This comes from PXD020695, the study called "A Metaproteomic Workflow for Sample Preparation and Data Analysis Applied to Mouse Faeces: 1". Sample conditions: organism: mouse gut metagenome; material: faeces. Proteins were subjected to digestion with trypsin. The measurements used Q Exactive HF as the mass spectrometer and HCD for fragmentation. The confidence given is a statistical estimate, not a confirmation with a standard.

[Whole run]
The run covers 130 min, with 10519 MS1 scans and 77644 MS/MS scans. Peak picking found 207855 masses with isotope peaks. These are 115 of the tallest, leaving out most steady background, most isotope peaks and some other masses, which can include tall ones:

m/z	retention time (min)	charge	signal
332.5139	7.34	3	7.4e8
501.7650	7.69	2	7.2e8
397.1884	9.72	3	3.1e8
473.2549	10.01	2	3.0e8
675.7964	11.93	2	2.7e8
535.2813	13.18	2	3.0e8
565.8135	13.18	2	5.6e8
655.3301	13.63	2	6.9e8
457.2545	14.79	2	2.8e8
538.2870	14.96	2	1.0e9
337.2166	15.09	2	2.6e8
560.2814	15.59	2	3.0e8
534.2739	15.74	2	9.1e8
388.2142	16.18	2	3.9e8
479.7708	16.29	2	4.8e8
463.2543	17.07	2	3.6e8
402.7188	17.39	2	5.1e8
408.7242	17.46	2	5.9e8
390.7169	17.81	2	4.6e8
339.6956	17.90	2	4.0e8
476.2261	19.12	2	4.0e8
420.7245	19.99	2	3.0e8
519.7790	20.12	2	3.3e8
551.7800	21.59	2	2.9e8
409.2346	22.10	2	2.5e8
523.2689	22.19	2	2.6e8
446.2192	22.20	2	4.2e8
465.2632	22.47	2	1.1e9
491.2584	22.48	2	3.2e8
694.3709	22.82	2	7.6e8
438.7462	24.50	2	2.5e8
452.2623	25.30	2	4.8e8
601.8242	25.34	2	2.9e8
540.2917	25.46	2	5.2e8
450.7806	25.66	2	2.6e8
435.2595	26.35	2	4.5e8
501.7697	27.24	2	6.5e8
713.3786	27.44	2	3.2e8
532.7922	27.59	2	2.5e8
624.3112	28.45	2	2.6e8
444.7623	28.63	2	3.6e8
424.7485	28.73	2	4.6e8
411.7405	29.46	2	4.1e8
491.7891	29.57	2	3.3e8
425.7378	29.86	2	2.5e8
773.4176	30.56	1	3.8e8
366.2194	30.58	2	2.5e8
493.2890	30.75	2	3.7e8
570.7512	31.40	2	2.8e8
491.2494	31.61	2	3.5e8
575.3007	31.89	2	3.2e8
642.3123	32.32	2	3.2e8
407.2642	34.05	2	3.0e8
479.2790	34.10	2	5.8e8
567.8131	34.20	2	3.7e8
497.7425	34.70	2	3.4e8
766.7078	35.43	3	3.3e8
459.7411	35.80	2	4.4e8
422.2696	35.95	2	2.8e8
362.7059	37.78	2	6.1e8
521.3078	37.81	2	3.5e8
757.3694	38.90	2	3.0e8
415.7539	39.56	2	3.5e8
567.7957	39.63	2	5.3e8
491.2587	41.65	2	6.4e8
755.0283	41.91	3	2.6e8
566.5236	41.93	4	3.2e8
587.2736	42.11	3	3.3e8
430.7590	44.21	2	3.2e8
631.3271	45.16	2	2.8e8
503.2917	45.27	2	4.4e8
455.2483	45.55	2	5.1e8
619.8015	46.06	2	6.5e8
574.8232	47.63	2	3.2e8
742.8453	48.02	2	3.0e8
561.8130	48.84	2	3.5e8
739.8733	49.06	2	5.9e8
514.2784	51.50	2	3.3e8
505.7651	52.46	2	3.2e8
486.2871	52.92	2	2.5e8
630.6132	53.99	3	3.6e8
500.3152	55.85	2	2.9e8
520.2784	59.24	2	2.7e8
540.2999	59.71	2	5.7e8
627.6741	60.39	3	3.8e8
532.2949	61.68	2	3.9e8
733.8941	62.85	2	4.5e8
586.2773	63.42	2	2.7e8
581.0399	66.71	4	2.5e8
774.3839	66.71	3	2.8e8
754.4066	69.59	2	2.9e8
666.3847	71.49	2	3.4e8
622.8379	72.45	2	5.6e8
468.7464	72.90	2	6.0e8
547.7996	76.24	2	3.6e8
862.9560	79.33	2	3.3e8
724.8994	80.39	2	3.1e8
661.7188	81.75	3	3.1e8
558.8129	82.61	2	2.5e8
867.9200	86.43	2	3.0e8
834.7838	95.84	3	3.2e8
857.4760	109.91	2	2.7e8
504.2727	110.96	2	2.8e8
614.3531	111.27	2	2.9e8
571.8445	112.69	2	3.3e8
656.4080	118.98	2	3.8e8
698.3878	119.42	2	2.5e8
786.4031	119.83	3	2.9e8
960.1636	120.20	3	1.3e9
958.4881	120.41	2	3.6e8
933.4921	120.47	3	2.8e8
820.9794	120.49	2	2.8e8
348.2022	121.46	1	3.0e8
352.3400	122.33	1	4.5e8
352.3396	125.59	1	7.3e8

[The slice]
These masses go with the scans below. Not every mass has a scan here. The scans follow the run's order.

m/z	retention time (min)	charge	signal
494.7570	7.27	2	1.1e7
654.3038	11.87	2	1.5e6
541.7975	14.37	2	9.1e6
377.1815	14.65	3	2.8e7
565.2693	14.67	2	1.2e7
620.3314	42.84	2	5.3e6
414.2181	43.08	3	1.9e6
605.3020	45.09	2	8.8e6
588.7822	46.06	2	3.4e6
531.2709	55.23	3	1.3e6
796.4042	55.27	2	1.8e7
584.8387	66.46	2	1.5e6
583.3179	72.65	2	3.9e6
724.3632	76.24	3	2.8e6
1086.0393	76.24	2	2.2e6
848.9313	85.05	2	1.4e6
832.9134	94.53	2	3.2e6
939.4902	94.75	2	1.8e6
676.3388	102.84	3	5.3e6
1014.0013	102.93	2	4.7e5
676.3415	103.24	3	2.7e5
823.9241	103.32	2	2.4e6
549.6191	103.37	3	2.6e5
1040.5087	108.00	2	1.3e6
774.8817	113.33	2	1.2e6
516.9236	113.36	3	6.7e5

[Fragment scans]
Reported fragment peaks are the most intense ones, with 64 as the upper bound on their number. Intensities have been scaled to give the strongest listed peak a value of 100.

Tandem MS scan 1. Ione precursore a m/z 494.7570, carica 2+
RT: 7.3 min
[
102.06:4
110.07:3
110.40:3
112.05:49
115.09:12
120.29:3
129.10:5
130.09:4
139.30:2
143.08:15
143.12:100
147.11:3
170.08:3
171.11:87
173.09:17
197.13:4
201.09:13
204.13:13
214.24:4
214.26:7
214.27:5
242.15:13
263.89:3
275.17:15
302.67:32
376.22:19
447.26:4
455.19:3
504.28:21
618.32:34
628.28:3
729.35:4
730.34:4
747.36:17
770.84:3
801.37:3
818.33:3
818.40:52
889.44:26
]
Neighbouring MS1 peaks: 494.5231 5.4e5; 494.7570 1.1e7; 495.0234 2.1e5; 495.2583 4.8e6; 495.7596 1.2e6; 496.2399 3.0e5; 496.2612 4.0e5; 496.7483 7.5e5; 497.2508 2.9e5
Fragment annotation: 147.11 is y1, 204.13 is y2, 275.17 is y3, 376.22 is y4, 447.26 is y5, 504.28 is y6, 618.32 is y7, 747.36 is y8, 818.40 is y9, 889.44 is y10, 171.11 is b2, 242.15 is b3, 129.10 is y1-18, 130.09 is y1-17, 729.35 is y8-18, 730.34 is y8-17, 801.37 is y9-17, 143.12 is a2, 115.09 is AA-28 internal, 143.08 is AA internal, 173.09 is AT internal, 201.09 is AE internal, 102.06 is Imm-E
Ranking:
1. VAAENGATAGK (prob. 0.99)

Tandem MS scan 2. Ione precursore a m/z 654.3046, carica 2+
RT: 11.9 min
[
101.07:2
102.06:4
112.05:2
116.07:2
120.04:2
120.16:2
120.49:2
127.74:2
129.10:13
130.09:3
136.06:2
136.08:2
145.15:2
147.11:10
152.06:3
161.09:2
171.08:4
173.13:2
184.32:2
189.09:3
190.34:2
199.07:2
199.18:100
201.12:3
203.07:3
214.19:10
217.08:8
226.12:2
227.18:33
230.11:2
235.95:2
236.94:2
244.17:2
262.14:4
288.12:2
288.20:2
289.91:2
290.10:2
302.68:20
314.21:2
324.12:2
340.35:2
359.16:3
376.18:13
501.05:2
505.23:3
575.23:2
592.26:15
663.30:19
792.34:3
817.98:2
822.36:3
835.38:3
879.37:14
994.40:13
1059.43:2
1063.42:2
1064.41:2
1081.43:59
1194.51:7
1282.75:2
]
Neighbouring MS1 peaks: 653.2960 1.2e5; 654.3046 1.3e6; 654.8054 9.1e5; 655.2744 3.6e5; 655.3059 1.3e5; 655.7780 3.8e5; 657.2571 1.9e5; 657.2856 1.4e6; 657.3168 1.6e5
Fragment annotation: 147.11 is y1, 262.14 is y2, 376.18 is y3, 505.23 is y4, 592.26 is y5, 663.30 is y6, 792.34 is y7, 879.37 is y8, 994.40 is y9, 1081.43 is y10, 1194.51 is y11, 227.18 is b2, 314.21 is b3, 129.10 is y1-18, 130.09 is y1-17, 359.16 is y3-17, 575.23 is y5-17, 1063.42 is y10-18, 1064.41 is y10-17, 199.18 is a2, 173.13 is LS-28 internal, 189.09 is SE-28 internal, 199.07 is SE-18 internal, 201.12 is LS internal, 203.07 is SD internal, 217.08 is SE internal, 288.12 is SEA internal, 290.10 is SDS internal, 102.06 is Imm-E
Ranking:
1. ILSDSEASENDK (prob. 0.75)
2. something unlisted (prob. 0.25)

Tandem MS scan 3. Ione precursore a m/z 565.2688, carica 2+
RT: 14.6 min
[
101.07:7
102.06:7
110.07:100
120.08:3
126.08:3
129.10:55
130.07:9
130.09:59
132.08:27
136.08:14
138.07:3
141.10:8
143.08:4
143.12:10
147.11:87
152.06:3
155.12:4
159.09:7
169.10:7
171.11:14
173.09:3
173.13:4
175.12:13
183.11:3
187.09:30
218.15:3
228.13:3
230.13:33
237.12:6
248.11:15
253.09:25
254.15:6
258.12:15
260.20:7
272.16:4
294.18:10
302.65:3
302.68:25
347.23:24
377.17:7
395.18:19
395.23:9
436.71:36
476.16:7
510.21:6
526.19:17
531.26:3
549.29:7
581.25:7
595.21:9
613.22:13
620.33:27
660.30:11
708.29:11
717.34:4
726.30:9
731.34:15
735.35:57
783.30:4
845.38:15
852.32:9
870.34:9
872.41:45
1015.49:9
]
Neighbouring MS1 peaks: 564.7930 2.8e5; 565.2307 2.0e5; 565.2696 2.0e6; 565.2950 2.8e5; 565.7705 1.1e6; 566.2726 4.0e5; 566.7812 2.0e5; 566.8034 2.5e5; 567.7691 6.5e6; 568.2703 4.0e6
Fragment annotation: 147.11 is y1, 260.20 is y2, 347.23 is y3, 549.29 is y5, 620.33 is y6, 735.35 is y7, 872.41 is y8, 436.71 is y8(2+), 258.12 is b2, 395.18 is b3, 510.21 is b4, 581.25 is b5, 783.30 is b7, 870.34 is b8, 129.10 is y1-18, 130.09 is y1-17, 717.34 is y7-18, 377.17 is b3-18, 852.32 is b8-18, 230.13 is a2, 253.09 is HD internal, 110.07 is Imm-H, 159.09 is Imm-W
Ranking:
1. AWHDASDSIK (prob. 0.99)

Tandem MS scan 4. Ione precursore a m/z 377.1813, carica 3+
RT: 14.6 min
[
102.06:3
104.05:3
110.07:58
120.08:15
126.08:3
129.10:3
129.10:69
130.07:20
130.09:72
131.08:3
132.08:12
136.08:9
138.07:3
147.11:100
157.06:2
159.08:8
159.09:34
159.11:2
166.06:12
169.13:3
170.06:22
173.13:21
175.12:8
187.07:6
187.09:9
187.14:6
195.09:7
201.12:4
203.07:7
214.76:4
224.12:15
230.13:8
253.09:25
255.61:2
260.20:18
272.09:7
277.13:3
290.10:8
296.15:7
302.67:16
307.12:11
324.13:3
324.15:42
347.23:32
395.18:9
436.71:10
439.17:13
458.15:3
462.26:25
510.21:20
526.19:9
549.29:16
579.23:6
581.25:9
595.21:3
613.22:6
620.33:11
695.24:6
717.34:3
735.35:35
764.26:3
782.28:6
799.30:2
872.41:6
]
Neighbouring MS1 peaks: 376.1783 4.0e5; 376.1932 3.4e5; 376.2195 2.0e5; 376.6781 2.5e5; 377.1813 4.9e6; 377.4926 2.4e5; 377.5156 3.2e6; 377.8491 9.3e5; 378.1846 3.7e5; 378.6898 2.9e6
The same neutral mass as scan 3, in a different charge state and at about the same time. Shared peaks include scan 3's y1, y2, y3, y5, y6, y7, y8 and y8(2+).
Fragment annotation: 147.11 is y1, 260.20 is y2, 347.23 is y3, 462.26 is y4, 549.29 is y5, 620.33 is y6, 735.35 is y7, 872.41 is y8, 436.71 is y8(2+), 395.18 is b3, 510.21 is b4, 255.61 is b4(2+), 581.25 is b5, 129.10 is y1-18, 130.09 is y1-17, 717.34 is y7-18, 230.13 is a2, 131.08 is AS-28 internal, 159.08 is AS internal, 173.13 is SI-28 internal, 187.07 is DA internal, 201.12 is SI internal, 203.07 is SD internal, 253.09 is HD internal, 272.09 is SDS-18 internal, 290.10 is SDS internal, 296.15 is WH-28 internal, 324.13 is HDA internal, 324.15 is WH internal, 439.17 is WHD internal, 110.07 is Imm-H, 159.09 is Imm-W
Ranking:
1. AWHDASDSIK (prob. 0.99)

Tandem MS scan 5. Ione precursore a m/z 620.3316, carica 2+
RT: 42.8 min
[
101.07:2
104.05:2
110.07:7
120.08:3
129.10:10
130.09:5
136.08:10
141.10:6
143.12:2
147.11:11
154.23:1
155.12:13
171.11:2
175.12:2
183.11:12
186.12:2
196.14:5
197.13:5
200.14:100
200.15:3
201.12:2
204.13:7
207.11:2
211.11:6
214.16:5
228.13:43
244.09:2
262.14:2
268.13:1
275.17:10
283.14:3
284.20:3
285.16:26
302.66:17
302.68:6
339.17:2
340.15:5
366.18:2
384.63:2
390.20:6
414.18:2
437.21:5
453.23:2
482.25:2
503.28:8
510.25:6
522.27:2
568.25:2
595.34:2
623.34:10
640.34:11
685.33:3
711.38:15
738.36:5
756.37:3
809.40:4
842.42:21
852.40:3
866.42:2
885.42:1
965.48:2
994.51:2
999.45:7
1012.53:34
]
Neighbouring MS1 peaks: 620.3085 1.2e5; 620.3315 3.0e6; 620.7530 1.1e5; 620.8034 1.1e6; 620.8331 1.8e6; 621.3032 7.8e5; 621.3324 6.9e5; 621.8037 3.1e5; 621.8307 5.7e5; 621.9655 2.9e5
Fragment annotation: 147.11 is y1, 204.13 is y2, 275.17 is y3, 390.20 is y4, 503.28 is y5, 640.34 is y6, 711.38 is y7, 842.42 is y8, 1012.53 is y10, 228.13 is b2, 285.16 is b3, 965.48 is b9, 129.10 is y1-18, 130.09 is y1-17, 186.12 is y2-18, 994.51 is y10-18, 211.11 is b2-17, 268.13 is b3-17, 510.25 is b10-17(2+), 200.14 is a2, 143.12 is IG-28 internal, 171.11 is IG internal, 244.09 is DAG internal, 284.20 is IGI internal, 340.15 is MAH internal, 366.18 is HID internal, 437.21 is AHID internal, 453.23 is IMAH internal, 104.05 is Imm-M, 110.07 is Imm-H
Ranking:
1. NIGIMAHIDAGK (prob. 0.99)

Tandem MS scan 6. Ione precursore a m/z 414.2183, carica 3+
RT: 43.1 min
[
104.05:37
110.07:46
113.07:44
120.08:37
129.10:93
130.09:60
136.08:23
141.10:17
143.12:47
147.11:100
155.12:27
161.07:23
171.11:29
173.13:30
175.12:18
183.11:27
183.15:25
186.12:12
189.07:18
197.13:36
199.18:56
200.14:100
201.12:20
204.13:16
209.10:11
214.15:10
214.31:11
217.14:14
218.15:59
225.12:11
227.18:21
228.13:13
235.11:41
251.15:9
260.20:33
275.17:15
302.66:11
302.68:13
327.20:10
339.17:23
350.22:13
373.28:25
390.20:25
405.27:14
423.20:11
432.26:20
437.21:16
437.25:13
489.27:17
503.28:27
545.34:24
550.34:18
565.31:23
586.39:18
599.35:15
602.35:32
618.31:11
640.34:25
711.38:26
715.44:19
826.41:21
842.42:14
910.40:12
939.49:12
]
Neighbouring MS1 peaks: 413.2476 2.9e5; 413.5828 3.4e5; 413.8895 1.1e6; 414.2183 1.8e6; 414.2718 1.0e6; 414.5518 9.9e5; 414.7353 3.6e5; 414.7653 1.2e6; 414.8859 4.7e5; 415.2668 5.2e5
Against scan 5, the neutral mass is about 0.98 Da heavier. Shared peaks include that scan's y1, y2, y3, y4, y5, y6, y7 and y8.
Fragment annotation: 147.11 is y1, 204.13 is y2, 275.17 is y3, 390.20 is y4, 503.28 is y5, 640.34 is y6, 711.38 is y7, 842.42 is y8, 129.10 is y1-18, 130.09 is y1-17, 186.12 is y2-18, 201.12 is a2, 437.21 is AHID internal, 104.05 is Imm-M, 110.07 is Imm-H
Ranking:
1. N[Deamidated]IGIMAHIDAGK (prob. 0.50)
2. NIGIMAHIDAGK with an M+1 precursor (prob. 0.10)
3. something unlisted (prob. 0.40)

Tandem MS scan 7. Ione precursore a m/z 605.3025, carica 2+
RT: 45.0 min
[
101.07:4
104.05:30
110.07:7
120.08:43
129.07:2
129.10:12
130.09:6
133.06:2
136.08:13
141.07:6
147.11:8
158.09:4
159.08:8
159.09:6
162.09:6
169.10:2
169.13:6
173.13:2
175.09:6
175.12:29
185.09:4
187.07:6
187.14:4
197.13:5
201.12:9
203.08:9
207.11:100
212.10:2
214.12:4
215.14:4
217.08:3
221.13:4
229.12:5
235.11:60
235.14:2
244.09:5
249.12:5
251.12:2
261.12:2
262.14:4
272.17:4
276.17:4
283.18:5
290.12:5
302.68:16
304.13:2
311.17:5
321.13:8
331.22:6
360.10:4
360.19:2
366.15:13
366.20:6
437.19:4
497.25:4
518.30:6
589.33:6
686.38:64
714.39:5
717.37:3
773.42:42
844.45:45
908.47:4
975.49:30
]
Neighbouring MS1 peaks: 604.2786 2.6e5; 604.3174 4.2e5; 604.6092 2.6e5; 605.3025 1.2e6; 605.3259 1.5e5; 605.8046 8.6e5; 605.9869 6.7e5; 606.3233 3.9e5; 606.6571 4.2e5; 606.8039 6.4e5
Fragment annotation: 175.12 is y1, 518.30 is y4, 589.33 is y5, 686.38 is y6, 773.42 is y7, 844.45 is y8, 975.49 is y9, 235.11 is b2, 366.15 is b3, 437.19 is b4, 158.09 is y1-17, 207.11 is a2, 141.07 is AS-18 internal, 159.08 is AS internal, 169.10 is PA internal, 175.09 is MA-28 internal, 185.09 is SP internal, 187.14 is TI-28 internal, 197.13 is TI-18 internal, 203.08 is MA internal, 215.14 is TI internal, 290.12 is MAS internal, 104.05 is Imm-M, 120.08 is Imm-F
Ranking:
1. SFMASPATIER (prob. 0.99)

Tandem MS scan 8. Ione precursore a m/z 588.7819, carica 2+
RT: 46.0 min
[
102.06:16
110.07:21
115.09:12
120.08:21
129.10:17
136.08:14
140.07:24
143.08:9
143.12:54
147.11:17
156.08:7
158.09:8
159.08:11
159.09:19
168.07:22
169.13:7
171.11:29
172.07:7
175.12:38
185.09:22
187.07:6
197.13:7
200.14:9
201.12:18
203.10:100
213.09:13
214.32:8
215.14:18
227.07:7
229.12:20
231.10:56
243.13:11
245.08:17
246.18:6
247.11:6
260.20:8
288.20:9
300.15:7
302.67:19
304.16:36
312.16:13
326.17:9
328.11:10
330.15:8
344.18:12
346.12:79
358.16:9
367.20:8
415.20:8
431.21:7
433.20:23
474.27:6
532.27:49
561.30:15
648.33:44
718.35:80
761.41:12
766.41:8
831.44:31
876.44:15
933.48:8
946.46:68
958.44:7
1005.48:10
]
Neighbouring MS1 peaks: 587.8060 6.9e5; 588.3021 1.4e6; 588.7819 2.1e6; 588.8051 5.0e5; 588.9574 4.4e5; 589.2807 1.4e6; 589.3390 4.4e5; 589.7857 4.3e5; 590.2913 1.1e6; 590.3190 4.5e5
Fragment annotation: 175.12 is y1, 304.16 is y2, 433.20 is y3, 532.27 is y4, 718.35 is y5, 831.44 is y6, 946.46 is y7, 231.10 is b2, 346.12 is b3, 158.09 is y1-17, 415.20 is y3-18, 213.09 is b2-18, 328.11 is b3-18, 203.10 is a2, 201.12 is DL-28 internal, 227.07 is ED-18 internal, 229.12 is DL internal, 245.08 is ED internal, 358.16 is EDL internal, 102.06 is Imm-E, 159.09 is Imm-W
Ranking:
1. TEDLWVEER (prob. 0.99)

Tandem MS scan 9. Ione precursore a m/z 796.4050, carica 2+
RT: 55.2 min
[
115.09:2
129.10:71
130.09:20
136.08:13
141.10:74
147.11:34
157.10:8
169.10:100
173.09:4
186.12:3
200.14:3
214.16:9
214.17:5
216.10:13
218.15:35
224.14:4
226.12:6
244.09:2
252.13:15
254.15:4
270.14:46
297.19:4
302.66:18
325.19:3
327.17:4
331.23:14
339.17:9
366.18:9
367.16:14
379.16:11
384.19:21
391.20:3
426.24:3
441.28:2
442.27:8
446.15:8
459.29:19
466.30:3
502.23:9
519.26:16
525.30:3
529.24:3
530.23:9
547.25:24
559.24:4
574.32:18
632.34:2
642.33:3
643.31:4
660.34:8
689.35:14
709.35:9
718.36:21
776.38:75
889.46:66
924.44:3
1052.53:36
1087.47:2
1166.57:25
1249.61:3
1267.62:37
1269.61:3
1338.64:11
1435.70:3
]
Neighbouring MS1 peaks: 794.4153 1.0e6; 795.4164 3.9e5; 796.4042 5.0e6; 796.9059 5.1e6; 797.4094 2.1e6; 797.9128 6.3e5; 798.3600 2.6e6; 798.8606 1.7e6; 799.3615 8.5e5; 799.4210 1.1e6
Fragment annotation: 147.11 is y1, 218.15 is y2, 331.23 is y3, 459.29 is y4, 574.32 is y5, 689.35 is y6, 776.38 is y7, 889.46 is y8, 1052.53 is y9, 1166.57 is y10, 1267.62 is y11, 1435.70 is y13, 718.36 is y13(2+), 157.10 is b2, 254.15 is b3, 325.19 is b4, 426.24 is b5, 130.09 is y1-17, 200.14 is y2-18, 441.28 is y4-18, 442.27 is y4-17, 1249.61 is y11-18, 709.35 is y13-18(2+), 129.10 is a2, 297.19 is a4, 141.10 is PA-28 internal, 169.10 is PA internal, 173.09 is AT internal, 216.10 is TN internal, 244.09 is DQ internal, 252.13 is PAT-18 internal, 270.14 is PAT internal, 379.16 is TNY internal, 384.19 is PATN internal, 391.20 is NYL internal, 446.15 is SDDQ internal, 547.25 is PATNY internal, 660.34 is PATNYL internal, 136.08 is Imm-Y
Ranking:
1. GVPATNYLSDDQLAK (prob. 0.99)

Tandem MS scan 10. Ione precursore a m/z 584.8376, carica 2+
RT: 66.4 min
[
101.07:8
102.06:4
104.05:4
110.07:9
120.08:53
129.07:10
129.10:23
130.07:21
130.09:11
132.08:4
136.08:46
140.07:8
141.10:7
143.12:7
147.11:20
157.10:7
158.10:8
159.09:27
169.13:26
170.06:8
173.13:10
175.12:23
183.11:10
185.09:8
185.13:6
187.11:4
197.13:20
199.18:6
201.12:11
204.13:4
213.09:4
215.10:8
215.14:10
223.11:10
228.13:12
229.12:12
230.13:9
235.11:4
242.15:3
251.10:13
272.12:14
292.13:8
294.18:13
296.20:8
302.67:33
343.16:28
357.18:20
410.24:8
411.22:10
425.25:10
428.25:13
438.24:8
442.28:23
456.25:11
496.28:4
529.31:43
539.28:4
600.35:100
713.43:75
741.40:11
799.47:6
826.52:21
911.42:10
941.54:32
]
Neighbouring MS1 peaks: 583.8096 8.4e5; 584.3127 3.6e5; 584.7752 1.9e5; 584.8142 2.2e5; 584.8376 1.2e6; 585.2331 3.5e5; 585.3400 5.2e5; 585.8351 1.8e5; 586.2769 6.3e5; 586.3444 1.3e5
Fragment annotation: 175.12 is y1, 442.28 is y4, 529.31 is y5, 600.35 is y6, 713.43 is y7, 826.52 is y8, 941.54 is y9, 129.07 is b2, 228.13 is b3, 343.16 is b4, 456.25 is b5, 425.25 is y4-17, 438.24 is b5-18, 101.07 is a2, 428.25 is a5, 129.10 is GV-28 internal, 157.10 is GV internal, 185.09 is SP internal, 185.13 is LA internal, 187.11 is VD-28 internal, 201.12 is DL-28 internal, 215.10 is VD internal, 229.12 is DL internal, 272.12 is GVD internal
Ranking:
1. AGVDLLASPGLR (prob. 0.99)

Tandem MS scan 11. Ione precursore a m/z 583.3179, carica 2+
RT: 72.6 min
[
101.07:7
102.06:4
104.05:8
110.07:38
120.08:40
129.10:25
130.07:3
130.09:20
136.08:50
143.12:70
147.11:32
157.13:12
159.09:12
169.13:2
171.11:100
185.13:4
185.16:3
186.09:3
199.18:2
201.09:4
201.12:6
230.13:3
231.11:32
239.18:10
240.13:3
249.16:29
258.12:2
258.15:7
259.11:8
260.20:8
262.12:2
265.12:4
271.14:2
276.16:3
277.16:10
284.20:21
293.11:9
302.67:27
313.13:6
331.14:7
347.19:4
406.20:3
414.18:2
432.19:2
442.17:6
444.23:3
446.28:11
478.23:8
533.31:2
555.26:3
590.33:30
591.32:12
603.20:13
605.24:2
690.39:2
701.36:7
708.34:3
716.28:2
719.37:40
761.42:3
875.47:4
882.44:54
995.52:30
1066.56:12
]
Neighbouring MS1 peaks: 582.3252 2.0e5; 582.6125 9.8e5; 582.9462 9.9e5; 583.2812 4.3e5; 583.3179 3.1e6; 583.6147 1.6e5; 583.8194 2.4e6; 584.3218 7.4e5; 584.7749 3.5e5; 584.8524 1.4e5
Fragment annotation: 147.11 is y1, 260.20 is y2, 446.28 is y3, 533.31 is y4, 590.33 is y5, 719.37 is y6, 882.44 is y7, 995.52 is y8, 1066.56 is y9, 171.11 is b2, 284.20 is b3, 129.10 is y1-18, 130.09 is y1-17, 701.36 is y6-18, 143.12 is a2, 157.13 is AL-28 internal, 185.13 is AL internal, 249.16 is LY-28 internal, 265.12 is YE-28 internal, 277.16 is LY internal, 293.11 is YE internal, 313.13 is GSW-18 internal, 331.14 is GSW internal, 406.20 is LYE internal, 444.23 is GSWL internal, 102.06 is Imm-E, 136.08 is Imm-Y, 159.09 is Imm-W
Ranking:
1. VALYEGSWLK (prob. 0.99)

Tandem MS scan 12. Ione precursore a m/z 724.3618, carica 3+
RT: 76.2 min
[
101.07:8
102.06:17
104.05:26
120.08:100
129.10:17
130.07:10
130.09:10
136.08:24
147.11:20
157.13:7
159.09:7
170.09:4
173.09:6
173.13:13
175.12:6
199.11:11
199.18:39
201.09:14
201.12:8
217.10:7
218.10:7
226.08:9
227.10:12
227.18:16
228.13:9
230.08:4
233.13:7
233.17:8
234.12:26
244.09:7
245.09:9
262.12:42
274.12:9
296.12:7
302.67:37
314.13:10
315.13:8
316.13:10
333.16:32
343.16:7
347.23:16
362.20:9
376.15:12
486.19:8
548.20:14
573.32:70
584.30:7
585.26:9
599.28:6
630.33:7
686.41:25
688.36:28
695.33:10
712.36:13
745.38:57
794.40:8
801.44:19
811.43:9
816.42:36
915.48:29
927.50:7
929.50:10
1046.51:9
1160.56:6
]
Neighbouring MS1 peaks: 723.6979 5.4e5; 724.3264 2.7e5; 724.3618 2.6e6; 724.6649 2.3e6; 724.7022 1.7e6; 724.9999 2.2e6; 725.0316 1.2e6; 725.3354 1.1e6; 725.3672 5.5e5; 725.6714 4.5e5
Fragment annotation: 147.11 is y1, 347.23 is y3, 573.32 is y5, 686.41 is y6, 801.44 is y7, 915.48 is y8, 1046.51 is y9, 1160.56 is y10, 227.18 is b2, 584.30 is b5, 712.36 is b6, 811.43 is b7, 129.10 is y1-18, 130.09 is y1-17, 695.33 is b6-17, 199.18 is a2, 296.12 is PES-18 internal, 314.13 is PES internal, 315.13 is AEN internal, 343.16 is IDN internal, 486.19 is DNQQ internal, 101.07 is Imm-Q, 102.06 is Imm-E, 104.05 is Imm-M
Ranking:
1. IIDNQQVAENMNDLPESLK (prob. 0.99)

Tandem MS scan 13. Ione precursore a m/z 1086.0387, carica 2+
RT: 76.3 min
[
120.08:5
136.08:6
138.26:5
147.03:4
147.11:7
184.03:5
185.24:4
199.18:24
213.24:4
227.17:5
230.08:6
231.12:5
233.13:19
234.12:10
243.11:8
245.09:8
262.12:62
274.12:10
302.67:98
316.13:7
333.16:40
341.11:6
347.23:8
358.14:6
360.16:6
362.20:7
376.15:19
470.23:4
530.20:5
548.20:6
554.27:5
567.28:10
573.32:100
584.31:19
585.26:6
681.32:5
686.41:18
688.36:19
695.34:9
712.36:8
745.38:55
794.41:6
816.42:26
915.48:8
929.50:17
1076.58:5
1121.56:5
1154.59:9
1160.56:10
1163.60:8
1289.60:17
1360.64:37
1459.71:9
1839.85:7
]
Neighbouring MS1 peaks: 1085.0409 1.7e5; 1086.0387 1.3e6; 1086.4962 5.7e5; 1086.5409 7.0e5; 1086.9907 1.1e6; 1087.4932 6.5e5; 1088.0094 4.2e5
The same neutral mass as scan 12, in a different charge state and at about the same time. Recurring here: scan 12's b5, b6, y1, y3, y5, y6, y8 and y10.
Fragment annotation: 147.11 is y1, 347.23 is y3, 573.32 is y5, 686.41 is y6, 915.48 is y8, 1160.56 is y10, 1289.60 is y11, 1360.64 is y12, 1459.71 is y13, 227.17 is b2, 584.31 is b5, 712.36 is b6, 567.28 is b5-17, 695.34 is b6-17, 794.41 is b7-17, 199.18 is a2, 358.14 is DNQ internal, 470.23 is NQQV internal
Ranking:
1. IIDNQQVAENMNDLPESLK (prob. 0.99)

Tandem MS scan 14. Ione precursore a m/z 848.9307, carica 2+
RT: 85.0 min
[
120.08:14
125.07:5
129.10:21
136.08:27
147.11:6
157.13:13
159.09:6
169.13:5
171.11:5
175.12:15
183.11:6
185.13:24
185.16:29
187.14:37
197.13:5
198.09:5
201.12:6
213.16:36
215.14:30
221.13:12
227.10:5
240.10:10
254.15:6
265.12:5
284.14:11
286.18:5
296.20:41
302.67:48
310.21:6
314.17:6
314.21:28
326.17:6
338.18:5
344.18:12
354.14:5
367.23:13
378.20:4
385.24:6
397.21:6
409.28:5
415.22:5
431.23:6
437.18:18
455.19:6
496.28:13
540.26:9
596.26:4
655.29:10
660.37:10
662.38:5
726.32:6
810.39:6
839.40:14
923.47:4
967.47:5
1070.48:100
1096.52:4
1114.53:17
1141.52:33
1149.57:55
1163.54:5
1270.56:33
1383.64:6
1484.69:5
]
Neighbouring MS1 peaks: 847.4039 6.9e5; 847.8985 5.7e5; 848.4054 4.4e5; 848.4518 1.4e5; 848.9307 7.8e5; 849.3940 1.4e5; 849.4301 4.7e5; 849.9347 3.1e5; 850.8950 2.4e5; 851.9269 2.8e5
Fragment annotation: 175.12 is y1, 338.18 is y2, 596.26 is y4, 1070.48 is y8, 1141.52 is y9, 1270.56 is y10, 1383.64 is y11, 1484.69 is y12, 213.16 is b2, 314.21 is b3, 296.20 is b3-18, 409.28 is b4-18, 185.16 is a2, 187.14 is LT-28 internal, 197.13 is LT-18 internal, 215.14 is LT internal, 314.17 is IEA internal, 326.17 is TIE-18 internal, 344.18 is TIE internal, 415.22 is TIEA internal, 120.08 is Imm-F, 136.08 is Imm-Y
Ranking:
1. VLTIEAPFTEEEYR (prob. 0.99)

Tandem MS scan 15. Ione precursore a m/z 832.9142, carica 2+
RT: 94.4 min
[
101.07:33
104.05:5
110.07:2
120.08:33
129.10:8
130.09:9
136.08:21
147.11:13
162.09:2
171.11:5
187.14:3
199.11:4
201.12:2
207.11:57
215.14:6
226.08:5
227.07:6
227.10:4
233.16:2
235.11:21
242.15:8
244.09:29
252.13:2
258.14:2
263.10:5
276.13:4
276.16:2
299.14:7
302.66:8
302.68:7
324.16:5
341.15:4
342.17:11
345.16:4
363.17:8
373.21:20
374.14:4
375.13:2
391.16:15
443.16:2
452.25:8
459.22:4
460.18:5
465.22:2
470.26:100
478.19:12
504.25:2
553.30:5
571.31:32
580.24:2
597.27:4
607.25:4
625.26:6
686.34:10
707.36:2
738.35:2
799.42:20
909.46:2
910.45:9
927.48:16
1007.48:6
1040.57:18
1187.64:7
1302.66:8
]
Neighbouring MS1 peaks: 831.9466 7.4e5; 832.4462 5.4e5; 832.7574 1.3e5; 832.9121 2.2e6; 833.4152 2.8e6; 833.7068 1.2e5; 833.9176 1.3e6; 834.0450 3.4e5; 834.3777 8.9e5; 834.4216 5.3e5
Fragment annotation: 147.11 is y1, 276.16 is y2, 373.21 is y3, 470.26 is y4, 571.31 is y5, 686.34 is y6, 799.42 is y7, 927.48 is y8, 1040.57 is y9, 1187.64 is y10, 1302.66 is y11, 235.11 is b2, 363.17 is b3, 478.19 is b4, 625.26 is b5, 738.35 is b6, 129.10 is y1-18, 130.09 is y1-17, 258.14 is y2-18, 452.25 is y4-18, 553.30 is y5-18, 909.46 is y8-18, 910.45 is y8-17, 345.16 is b3-18, 460.18 is b4-18, 607.25 is b5-18, 207.11 is a2, 597.27 is a5, 171.11 is TP-28 internal, 199.11 is TP internal, 227.10 is PE internal, 242.15 is LQ internal, 244.09 is QD internal, 263.10 is DF internal, 276.13 is FQ internal, 324.16 is PPE internal, 391.16 is FQD internal, 504.25 is QDFL internal, 101.07 is Imm-Q, 120.08 is Imm-F
Ranking:
1. SFQDFLQLDTPPEK (prob. 0.99)

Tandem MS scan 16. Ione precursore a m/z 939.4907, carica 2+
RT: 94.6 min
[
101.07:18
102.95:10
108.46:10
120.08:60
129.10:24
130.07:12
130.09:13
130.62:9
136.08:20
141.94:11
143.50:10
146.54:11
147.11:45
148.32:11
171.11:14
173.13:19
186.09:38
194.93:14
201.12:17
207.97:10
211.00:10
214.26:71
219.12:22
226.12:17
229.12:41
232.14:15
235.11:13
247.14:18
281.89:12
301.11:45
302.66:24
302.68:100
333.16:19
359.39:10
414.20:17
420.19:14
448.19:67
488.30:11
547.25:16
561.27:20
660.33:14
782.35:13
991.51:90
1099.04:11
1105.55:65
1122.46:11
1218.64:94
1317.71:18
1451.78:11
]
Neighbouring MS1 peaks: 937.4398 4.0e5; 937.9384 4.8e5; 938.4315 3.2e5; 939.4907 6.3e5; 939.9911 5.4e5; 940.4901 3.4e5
Fragment annotation: nothing assigned
Ranking: unidentified

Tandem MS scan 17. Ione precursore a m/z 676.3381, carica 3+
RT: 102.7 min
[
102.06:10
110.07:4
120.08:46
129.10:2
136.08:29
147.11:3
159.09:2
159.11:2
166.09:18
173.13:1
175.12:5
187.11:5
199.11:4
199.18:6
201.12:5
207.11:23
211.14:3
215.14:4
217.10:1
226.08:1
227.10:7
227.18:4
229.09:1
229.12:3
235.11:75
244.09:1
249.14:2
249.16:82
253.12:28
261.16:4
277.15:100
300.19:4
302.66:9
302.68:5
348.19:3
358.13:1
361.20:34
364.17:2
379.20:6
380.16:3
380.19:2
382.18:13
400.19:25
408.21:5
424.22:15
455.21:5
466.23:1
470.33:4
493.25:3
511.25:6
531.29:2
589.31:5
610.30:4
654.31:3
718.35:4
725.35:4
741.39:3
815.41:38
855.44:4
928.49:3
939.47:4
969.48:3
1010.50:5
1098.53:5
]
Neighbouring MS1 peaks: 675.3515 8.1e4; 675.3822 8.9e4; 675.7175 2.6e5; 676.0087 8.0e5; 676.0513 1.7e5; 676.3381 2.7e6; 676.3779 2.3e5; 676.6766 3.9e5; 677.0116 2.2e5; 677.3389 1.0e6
Fragment annotation: 175.12 is y1, 361.20 is y2, 589.31 is y4, 718.35 is y5, 815.41 is y6, 408.21 is y6(2+), 928.49 is y7, 380.19 is b3, 741.39 is b6, 855.44 is b7, 969.48 is b8, 1098.53 is b9, 610.30 is b5-18, 102.06 is a1, 215.14 is a2, 358.13 is NNE internal, 455.21 is PEID internal, 110.07 is Imm-H, 120.08 is Imm-F, 159.09 is Imm-W
Ranking:
1. ELHTFLNNELPEIDWR with an M+1 precursor (prob. 0.98)

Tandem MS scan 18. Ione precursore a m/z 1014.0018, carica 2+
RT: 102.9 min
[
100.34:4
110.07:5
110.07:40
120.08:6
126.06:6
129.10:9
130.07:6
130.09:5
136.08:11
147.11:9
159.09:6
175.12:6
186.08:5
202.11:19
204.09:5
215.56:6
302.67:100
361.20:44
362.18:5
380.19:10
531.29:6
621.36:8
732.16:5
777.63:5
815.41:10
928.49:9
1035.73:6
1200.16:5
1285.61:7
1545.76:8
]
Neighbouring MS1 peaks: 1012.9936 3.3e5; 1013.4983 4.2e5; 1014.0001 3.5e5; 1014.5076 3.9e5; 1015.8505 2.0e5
Fragment annotation: 175.12 is y1, 361.20 is y2, 815.41 is y6, 928.49 is y7, 1285.61 is y10, 1545.76 is y12, 380.19 is b3, 362.18 is b3-18, 110.07 is Imm-H, 120.08 is Imm-F, 159.09 is Imm-W
Ranking:
1. ELHTFLNNELPEIDWR with an M+1 precursor (prob. 0.70)
2. ELHTFLNN[Deamidated]ELPEIDWR (prob. 0.15)
3. ELHTFLN[Deamidated]NELPEIDWR (prob. 0.10)

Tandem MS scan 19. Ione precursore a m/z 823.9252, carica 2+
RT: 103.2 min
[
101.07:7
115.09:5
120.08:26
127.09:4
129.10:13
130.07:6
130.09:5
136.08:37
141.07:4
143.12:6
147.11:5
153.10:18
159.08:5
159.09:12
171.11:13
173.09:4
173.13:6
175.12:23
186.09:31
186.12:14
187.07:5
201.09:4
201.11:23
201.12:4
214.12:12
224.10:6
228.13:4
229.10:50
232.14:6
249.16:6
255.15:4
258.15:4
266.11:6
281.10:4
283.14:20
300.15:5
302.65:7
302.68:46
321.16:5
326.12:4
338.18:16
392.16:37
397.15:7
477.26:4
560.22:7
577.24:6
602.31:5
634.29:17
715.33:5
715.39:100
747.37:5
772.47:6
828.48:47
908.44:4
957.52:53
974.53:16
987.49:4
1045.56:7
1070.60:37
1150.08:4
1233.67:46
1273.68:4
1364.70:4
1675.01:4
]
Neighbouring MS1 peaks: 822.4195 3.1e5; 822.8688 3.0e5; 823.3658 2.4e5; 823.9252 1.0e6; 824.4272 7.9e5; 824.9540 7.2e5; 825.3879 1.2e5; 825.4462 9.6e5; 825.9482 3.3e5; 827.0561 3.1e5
Fragment annotation: 175.12 is y1, 715.39 is y7, 828.48 is y8, 957.52 is y9, 1070.60 is y10, 1233.67 is y11, 1364.70 is y12, 186.09 is b2, 283.14 is b3, 577.24 is b5, 266.11 is b3-17, 397.15 is b4-17, 560.22 is b5-17, 255.15 is a3, 201.11 is PM-28 internal, 214.12 is AAA internal, 229.10 is PM internal, 392.16 is PMY internal, 634.29 is PMYLE internal, 747.37 is PMYLEL internal, 136.08 is Imm-Y
Ranking:
1. ANPMYLELPVMAAAR (prob. 0.99)

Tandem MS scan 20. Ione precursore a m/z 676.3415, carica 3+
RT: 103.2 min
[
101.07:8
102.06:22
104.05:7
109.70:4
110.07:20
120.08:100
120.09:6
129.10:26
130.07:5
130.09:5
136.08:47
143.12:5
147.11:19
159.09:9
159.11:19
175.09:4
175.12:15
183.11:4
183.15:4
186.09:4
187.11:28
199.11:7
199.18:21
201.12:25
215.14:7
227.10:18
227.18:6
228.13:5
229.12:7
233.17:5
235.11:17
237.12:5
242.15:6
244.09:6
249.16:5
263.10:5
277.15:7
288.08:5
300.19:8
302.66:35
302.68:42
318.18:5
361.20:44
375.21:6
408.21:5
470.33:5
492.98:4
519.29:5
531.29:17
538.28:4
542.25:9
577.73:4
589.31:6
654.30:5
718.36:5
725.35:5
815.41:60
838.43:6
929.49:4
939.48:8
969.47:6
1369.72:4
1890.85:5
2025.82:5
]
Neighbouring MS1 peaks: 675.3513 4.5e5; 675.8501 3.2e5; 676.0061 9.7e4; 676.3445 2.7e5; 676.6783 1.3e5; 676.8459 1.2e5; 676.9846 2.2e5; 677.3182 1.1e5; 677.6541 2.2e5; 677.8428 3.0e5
Fragment annotation: 175.12 is y1, 361.20 is y2, 589.31 is y4, 718.36 is y5, 815.41 is y6, 408.21 is y6(2+), 969.47 is b8, 102.06 is a1, 215.14 is a2, 375.21 is FLN internal, 110.07 is Imm-H, 120.08 is Imm-F, 159.09 is Imm-W
Ranking:
1. ELHTFLNNELPEIDWR with an M+1 precursor (prob. 0.85)
2. something unlisted (prob. 0.15)

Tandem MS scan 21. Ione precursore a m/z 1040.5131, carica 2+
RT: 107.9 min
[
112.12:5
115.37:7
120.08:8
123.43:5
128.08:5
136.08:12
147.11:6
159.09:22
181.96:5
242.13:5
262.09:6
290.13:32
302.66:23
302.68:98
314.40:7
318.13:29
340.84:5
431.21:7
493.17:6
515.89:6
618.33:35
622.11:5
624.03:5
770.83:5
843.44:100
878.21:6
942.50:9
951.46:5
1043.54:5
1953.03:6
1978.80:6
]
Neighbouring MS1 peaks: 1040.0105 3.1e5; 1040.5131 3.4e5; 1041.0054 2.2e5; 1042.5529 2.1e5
Fragment annotation: 147.11 is y1, 618.33 is y5, 843.44 is y8, 942.50 is y9, 318.13 is b2, 431.21 is b3, 290.13 is a2, 120.08 is Imm-F, 159.09 is Imm-W
Ranking:
1. WMLFDGGTQTVPGAPSTWK with an M+1 precursor (prob. 0.90)

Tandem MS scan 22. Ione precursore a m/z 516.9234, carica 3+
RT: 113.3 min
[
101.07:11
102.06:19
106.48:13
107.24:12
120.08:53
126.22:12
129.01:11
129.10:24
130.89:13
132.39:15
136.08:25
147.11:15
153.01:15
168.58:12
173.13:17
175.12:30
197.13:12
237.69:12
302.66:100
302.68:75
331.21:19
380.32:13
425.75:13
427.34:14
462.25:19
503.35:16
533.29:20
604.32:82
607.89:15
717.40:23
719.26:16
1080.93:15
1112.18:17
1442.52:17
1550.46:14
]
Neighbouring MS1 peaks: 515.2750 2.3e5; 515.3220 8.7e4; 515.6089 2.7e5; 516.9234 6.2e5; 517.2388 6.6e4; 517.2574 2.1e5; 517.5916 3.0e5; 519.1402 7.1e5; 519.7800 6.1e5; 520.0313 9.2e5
Fragment annotation: 175.12 is y1, 331.21 is y3, 462.25 is y4, 533.29 is y5, 604.32 is y6, 302.66 is y6(2+), 717.40 is y7, 719.26 is b6, 102.06 is a1
Ranking:
1. ETNMNELIAAMVGR (prob. 0.99)

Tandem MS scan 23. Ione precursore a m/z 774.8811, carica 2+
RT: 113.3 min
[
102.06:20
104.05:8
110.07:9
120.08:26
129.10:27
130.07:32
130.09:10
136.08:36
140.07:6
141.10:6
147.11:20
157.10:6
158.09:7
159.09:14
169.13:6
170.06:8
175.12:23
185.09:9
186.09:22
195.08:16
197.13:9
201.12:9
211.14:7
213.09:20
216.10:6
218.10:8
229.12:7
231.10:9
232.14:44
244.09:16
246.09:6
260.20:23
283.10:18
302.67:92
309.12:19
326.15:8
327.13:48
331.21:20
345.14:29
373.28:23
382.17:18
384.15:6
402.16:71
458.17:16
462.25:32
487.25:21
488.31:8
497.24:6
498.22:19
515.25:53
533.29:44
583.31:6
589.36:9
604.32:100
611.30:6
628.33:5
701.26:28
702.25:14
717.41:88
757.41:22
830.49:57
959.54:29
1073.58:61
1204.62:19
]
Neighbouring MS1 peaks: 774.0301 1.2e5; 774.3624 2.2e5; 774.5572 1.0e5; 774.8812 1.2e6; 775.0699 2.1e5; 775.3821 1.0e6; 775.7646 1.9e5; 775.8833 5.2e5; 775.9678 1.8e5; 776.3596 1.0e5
Same neutral mass as scan 22, at another charge and at about the same time. Shared peaks include scan 22's y1, y3, y4, y5, y6 and y7.
Fragment annotation: 175.12 is y1, 232.14 is y2, 331.21 is y3, 462.25 is y4, 533.29 is y5, 604.32 is y6, 717.41 is y7, 830.49 is y8, 959.54 is y9, 1073.58 is y10, 1204.62 is y11, 231.10 is b2, 345.14 is b3, 158.09 is y1-17, 213.09 is b2-18, 327.13 is b3-18, 458.17 is b4-18, 701.26 is b6-18, 702.25 is b6-17, 102.06 is a1, 129.10 is VG-28 internal, 157.10 is VG internal, 216.10 is TN internal, 218.10 is NM-28 internal, 244.09 is NE internal, 246.09 is NM internal, 104.05 is Imm-M
Ranking:
1. ETNMNELIAAMVGR (prob. 0.99)

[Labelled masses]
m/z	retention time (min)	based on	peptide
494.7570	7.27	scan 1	VAAENGATAGK
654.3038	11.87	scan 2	ILSDSEASENDK (uncertain)
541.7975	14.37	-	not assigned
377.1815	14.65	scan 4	AWHDASDSIK
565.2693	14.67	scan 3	AWHDASDSIK
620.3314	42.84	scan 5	NIGIMAHIDAGK
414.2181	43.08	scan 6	N[Deamidated]IGIMAHIDAGK (uncertain)
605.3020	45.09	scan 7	SFMASPATIER
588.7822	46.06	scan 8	TEDLWVEER
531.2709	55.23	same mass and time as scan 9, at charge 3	GVPATNYLSDDQLAK
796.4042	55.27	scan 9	GVPATNYLSDDQLAK
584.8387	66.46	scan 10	AGVDLLASPGLR
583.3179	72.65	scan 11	VALYEGSWLK
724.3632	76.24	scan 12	IIDNQQVAENMNDLPESLK
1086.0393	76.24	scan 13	IIDNQQVAENMNDLPESLK
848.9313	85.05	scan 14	VLTIEAPFTEEEYR
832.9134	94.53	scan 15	SFQDFLQLDTPPEK
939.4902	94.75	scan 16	not assigned
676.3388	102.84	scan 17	ELHTFLNNELPEIDWR with an M+1 precursor
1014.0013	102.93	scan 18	ELHTFLNNELPEIDWR with an M+1 precursor (uncertain)
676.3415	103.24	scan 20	ELHTFLNNELPEIDWR with an M+1 precursor
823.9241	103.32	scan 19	ANPMYLELPVMAAAR
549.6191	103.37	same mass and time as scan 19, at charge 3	ANPMYLELPVMAAAR
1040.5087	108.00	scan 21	WMLFDGGTQTVPGAPSTWK with an M+1 precursor
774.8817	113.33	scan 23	ETNMNELIAAMVGR
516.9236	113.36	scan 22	ETNMNELIAAMVGR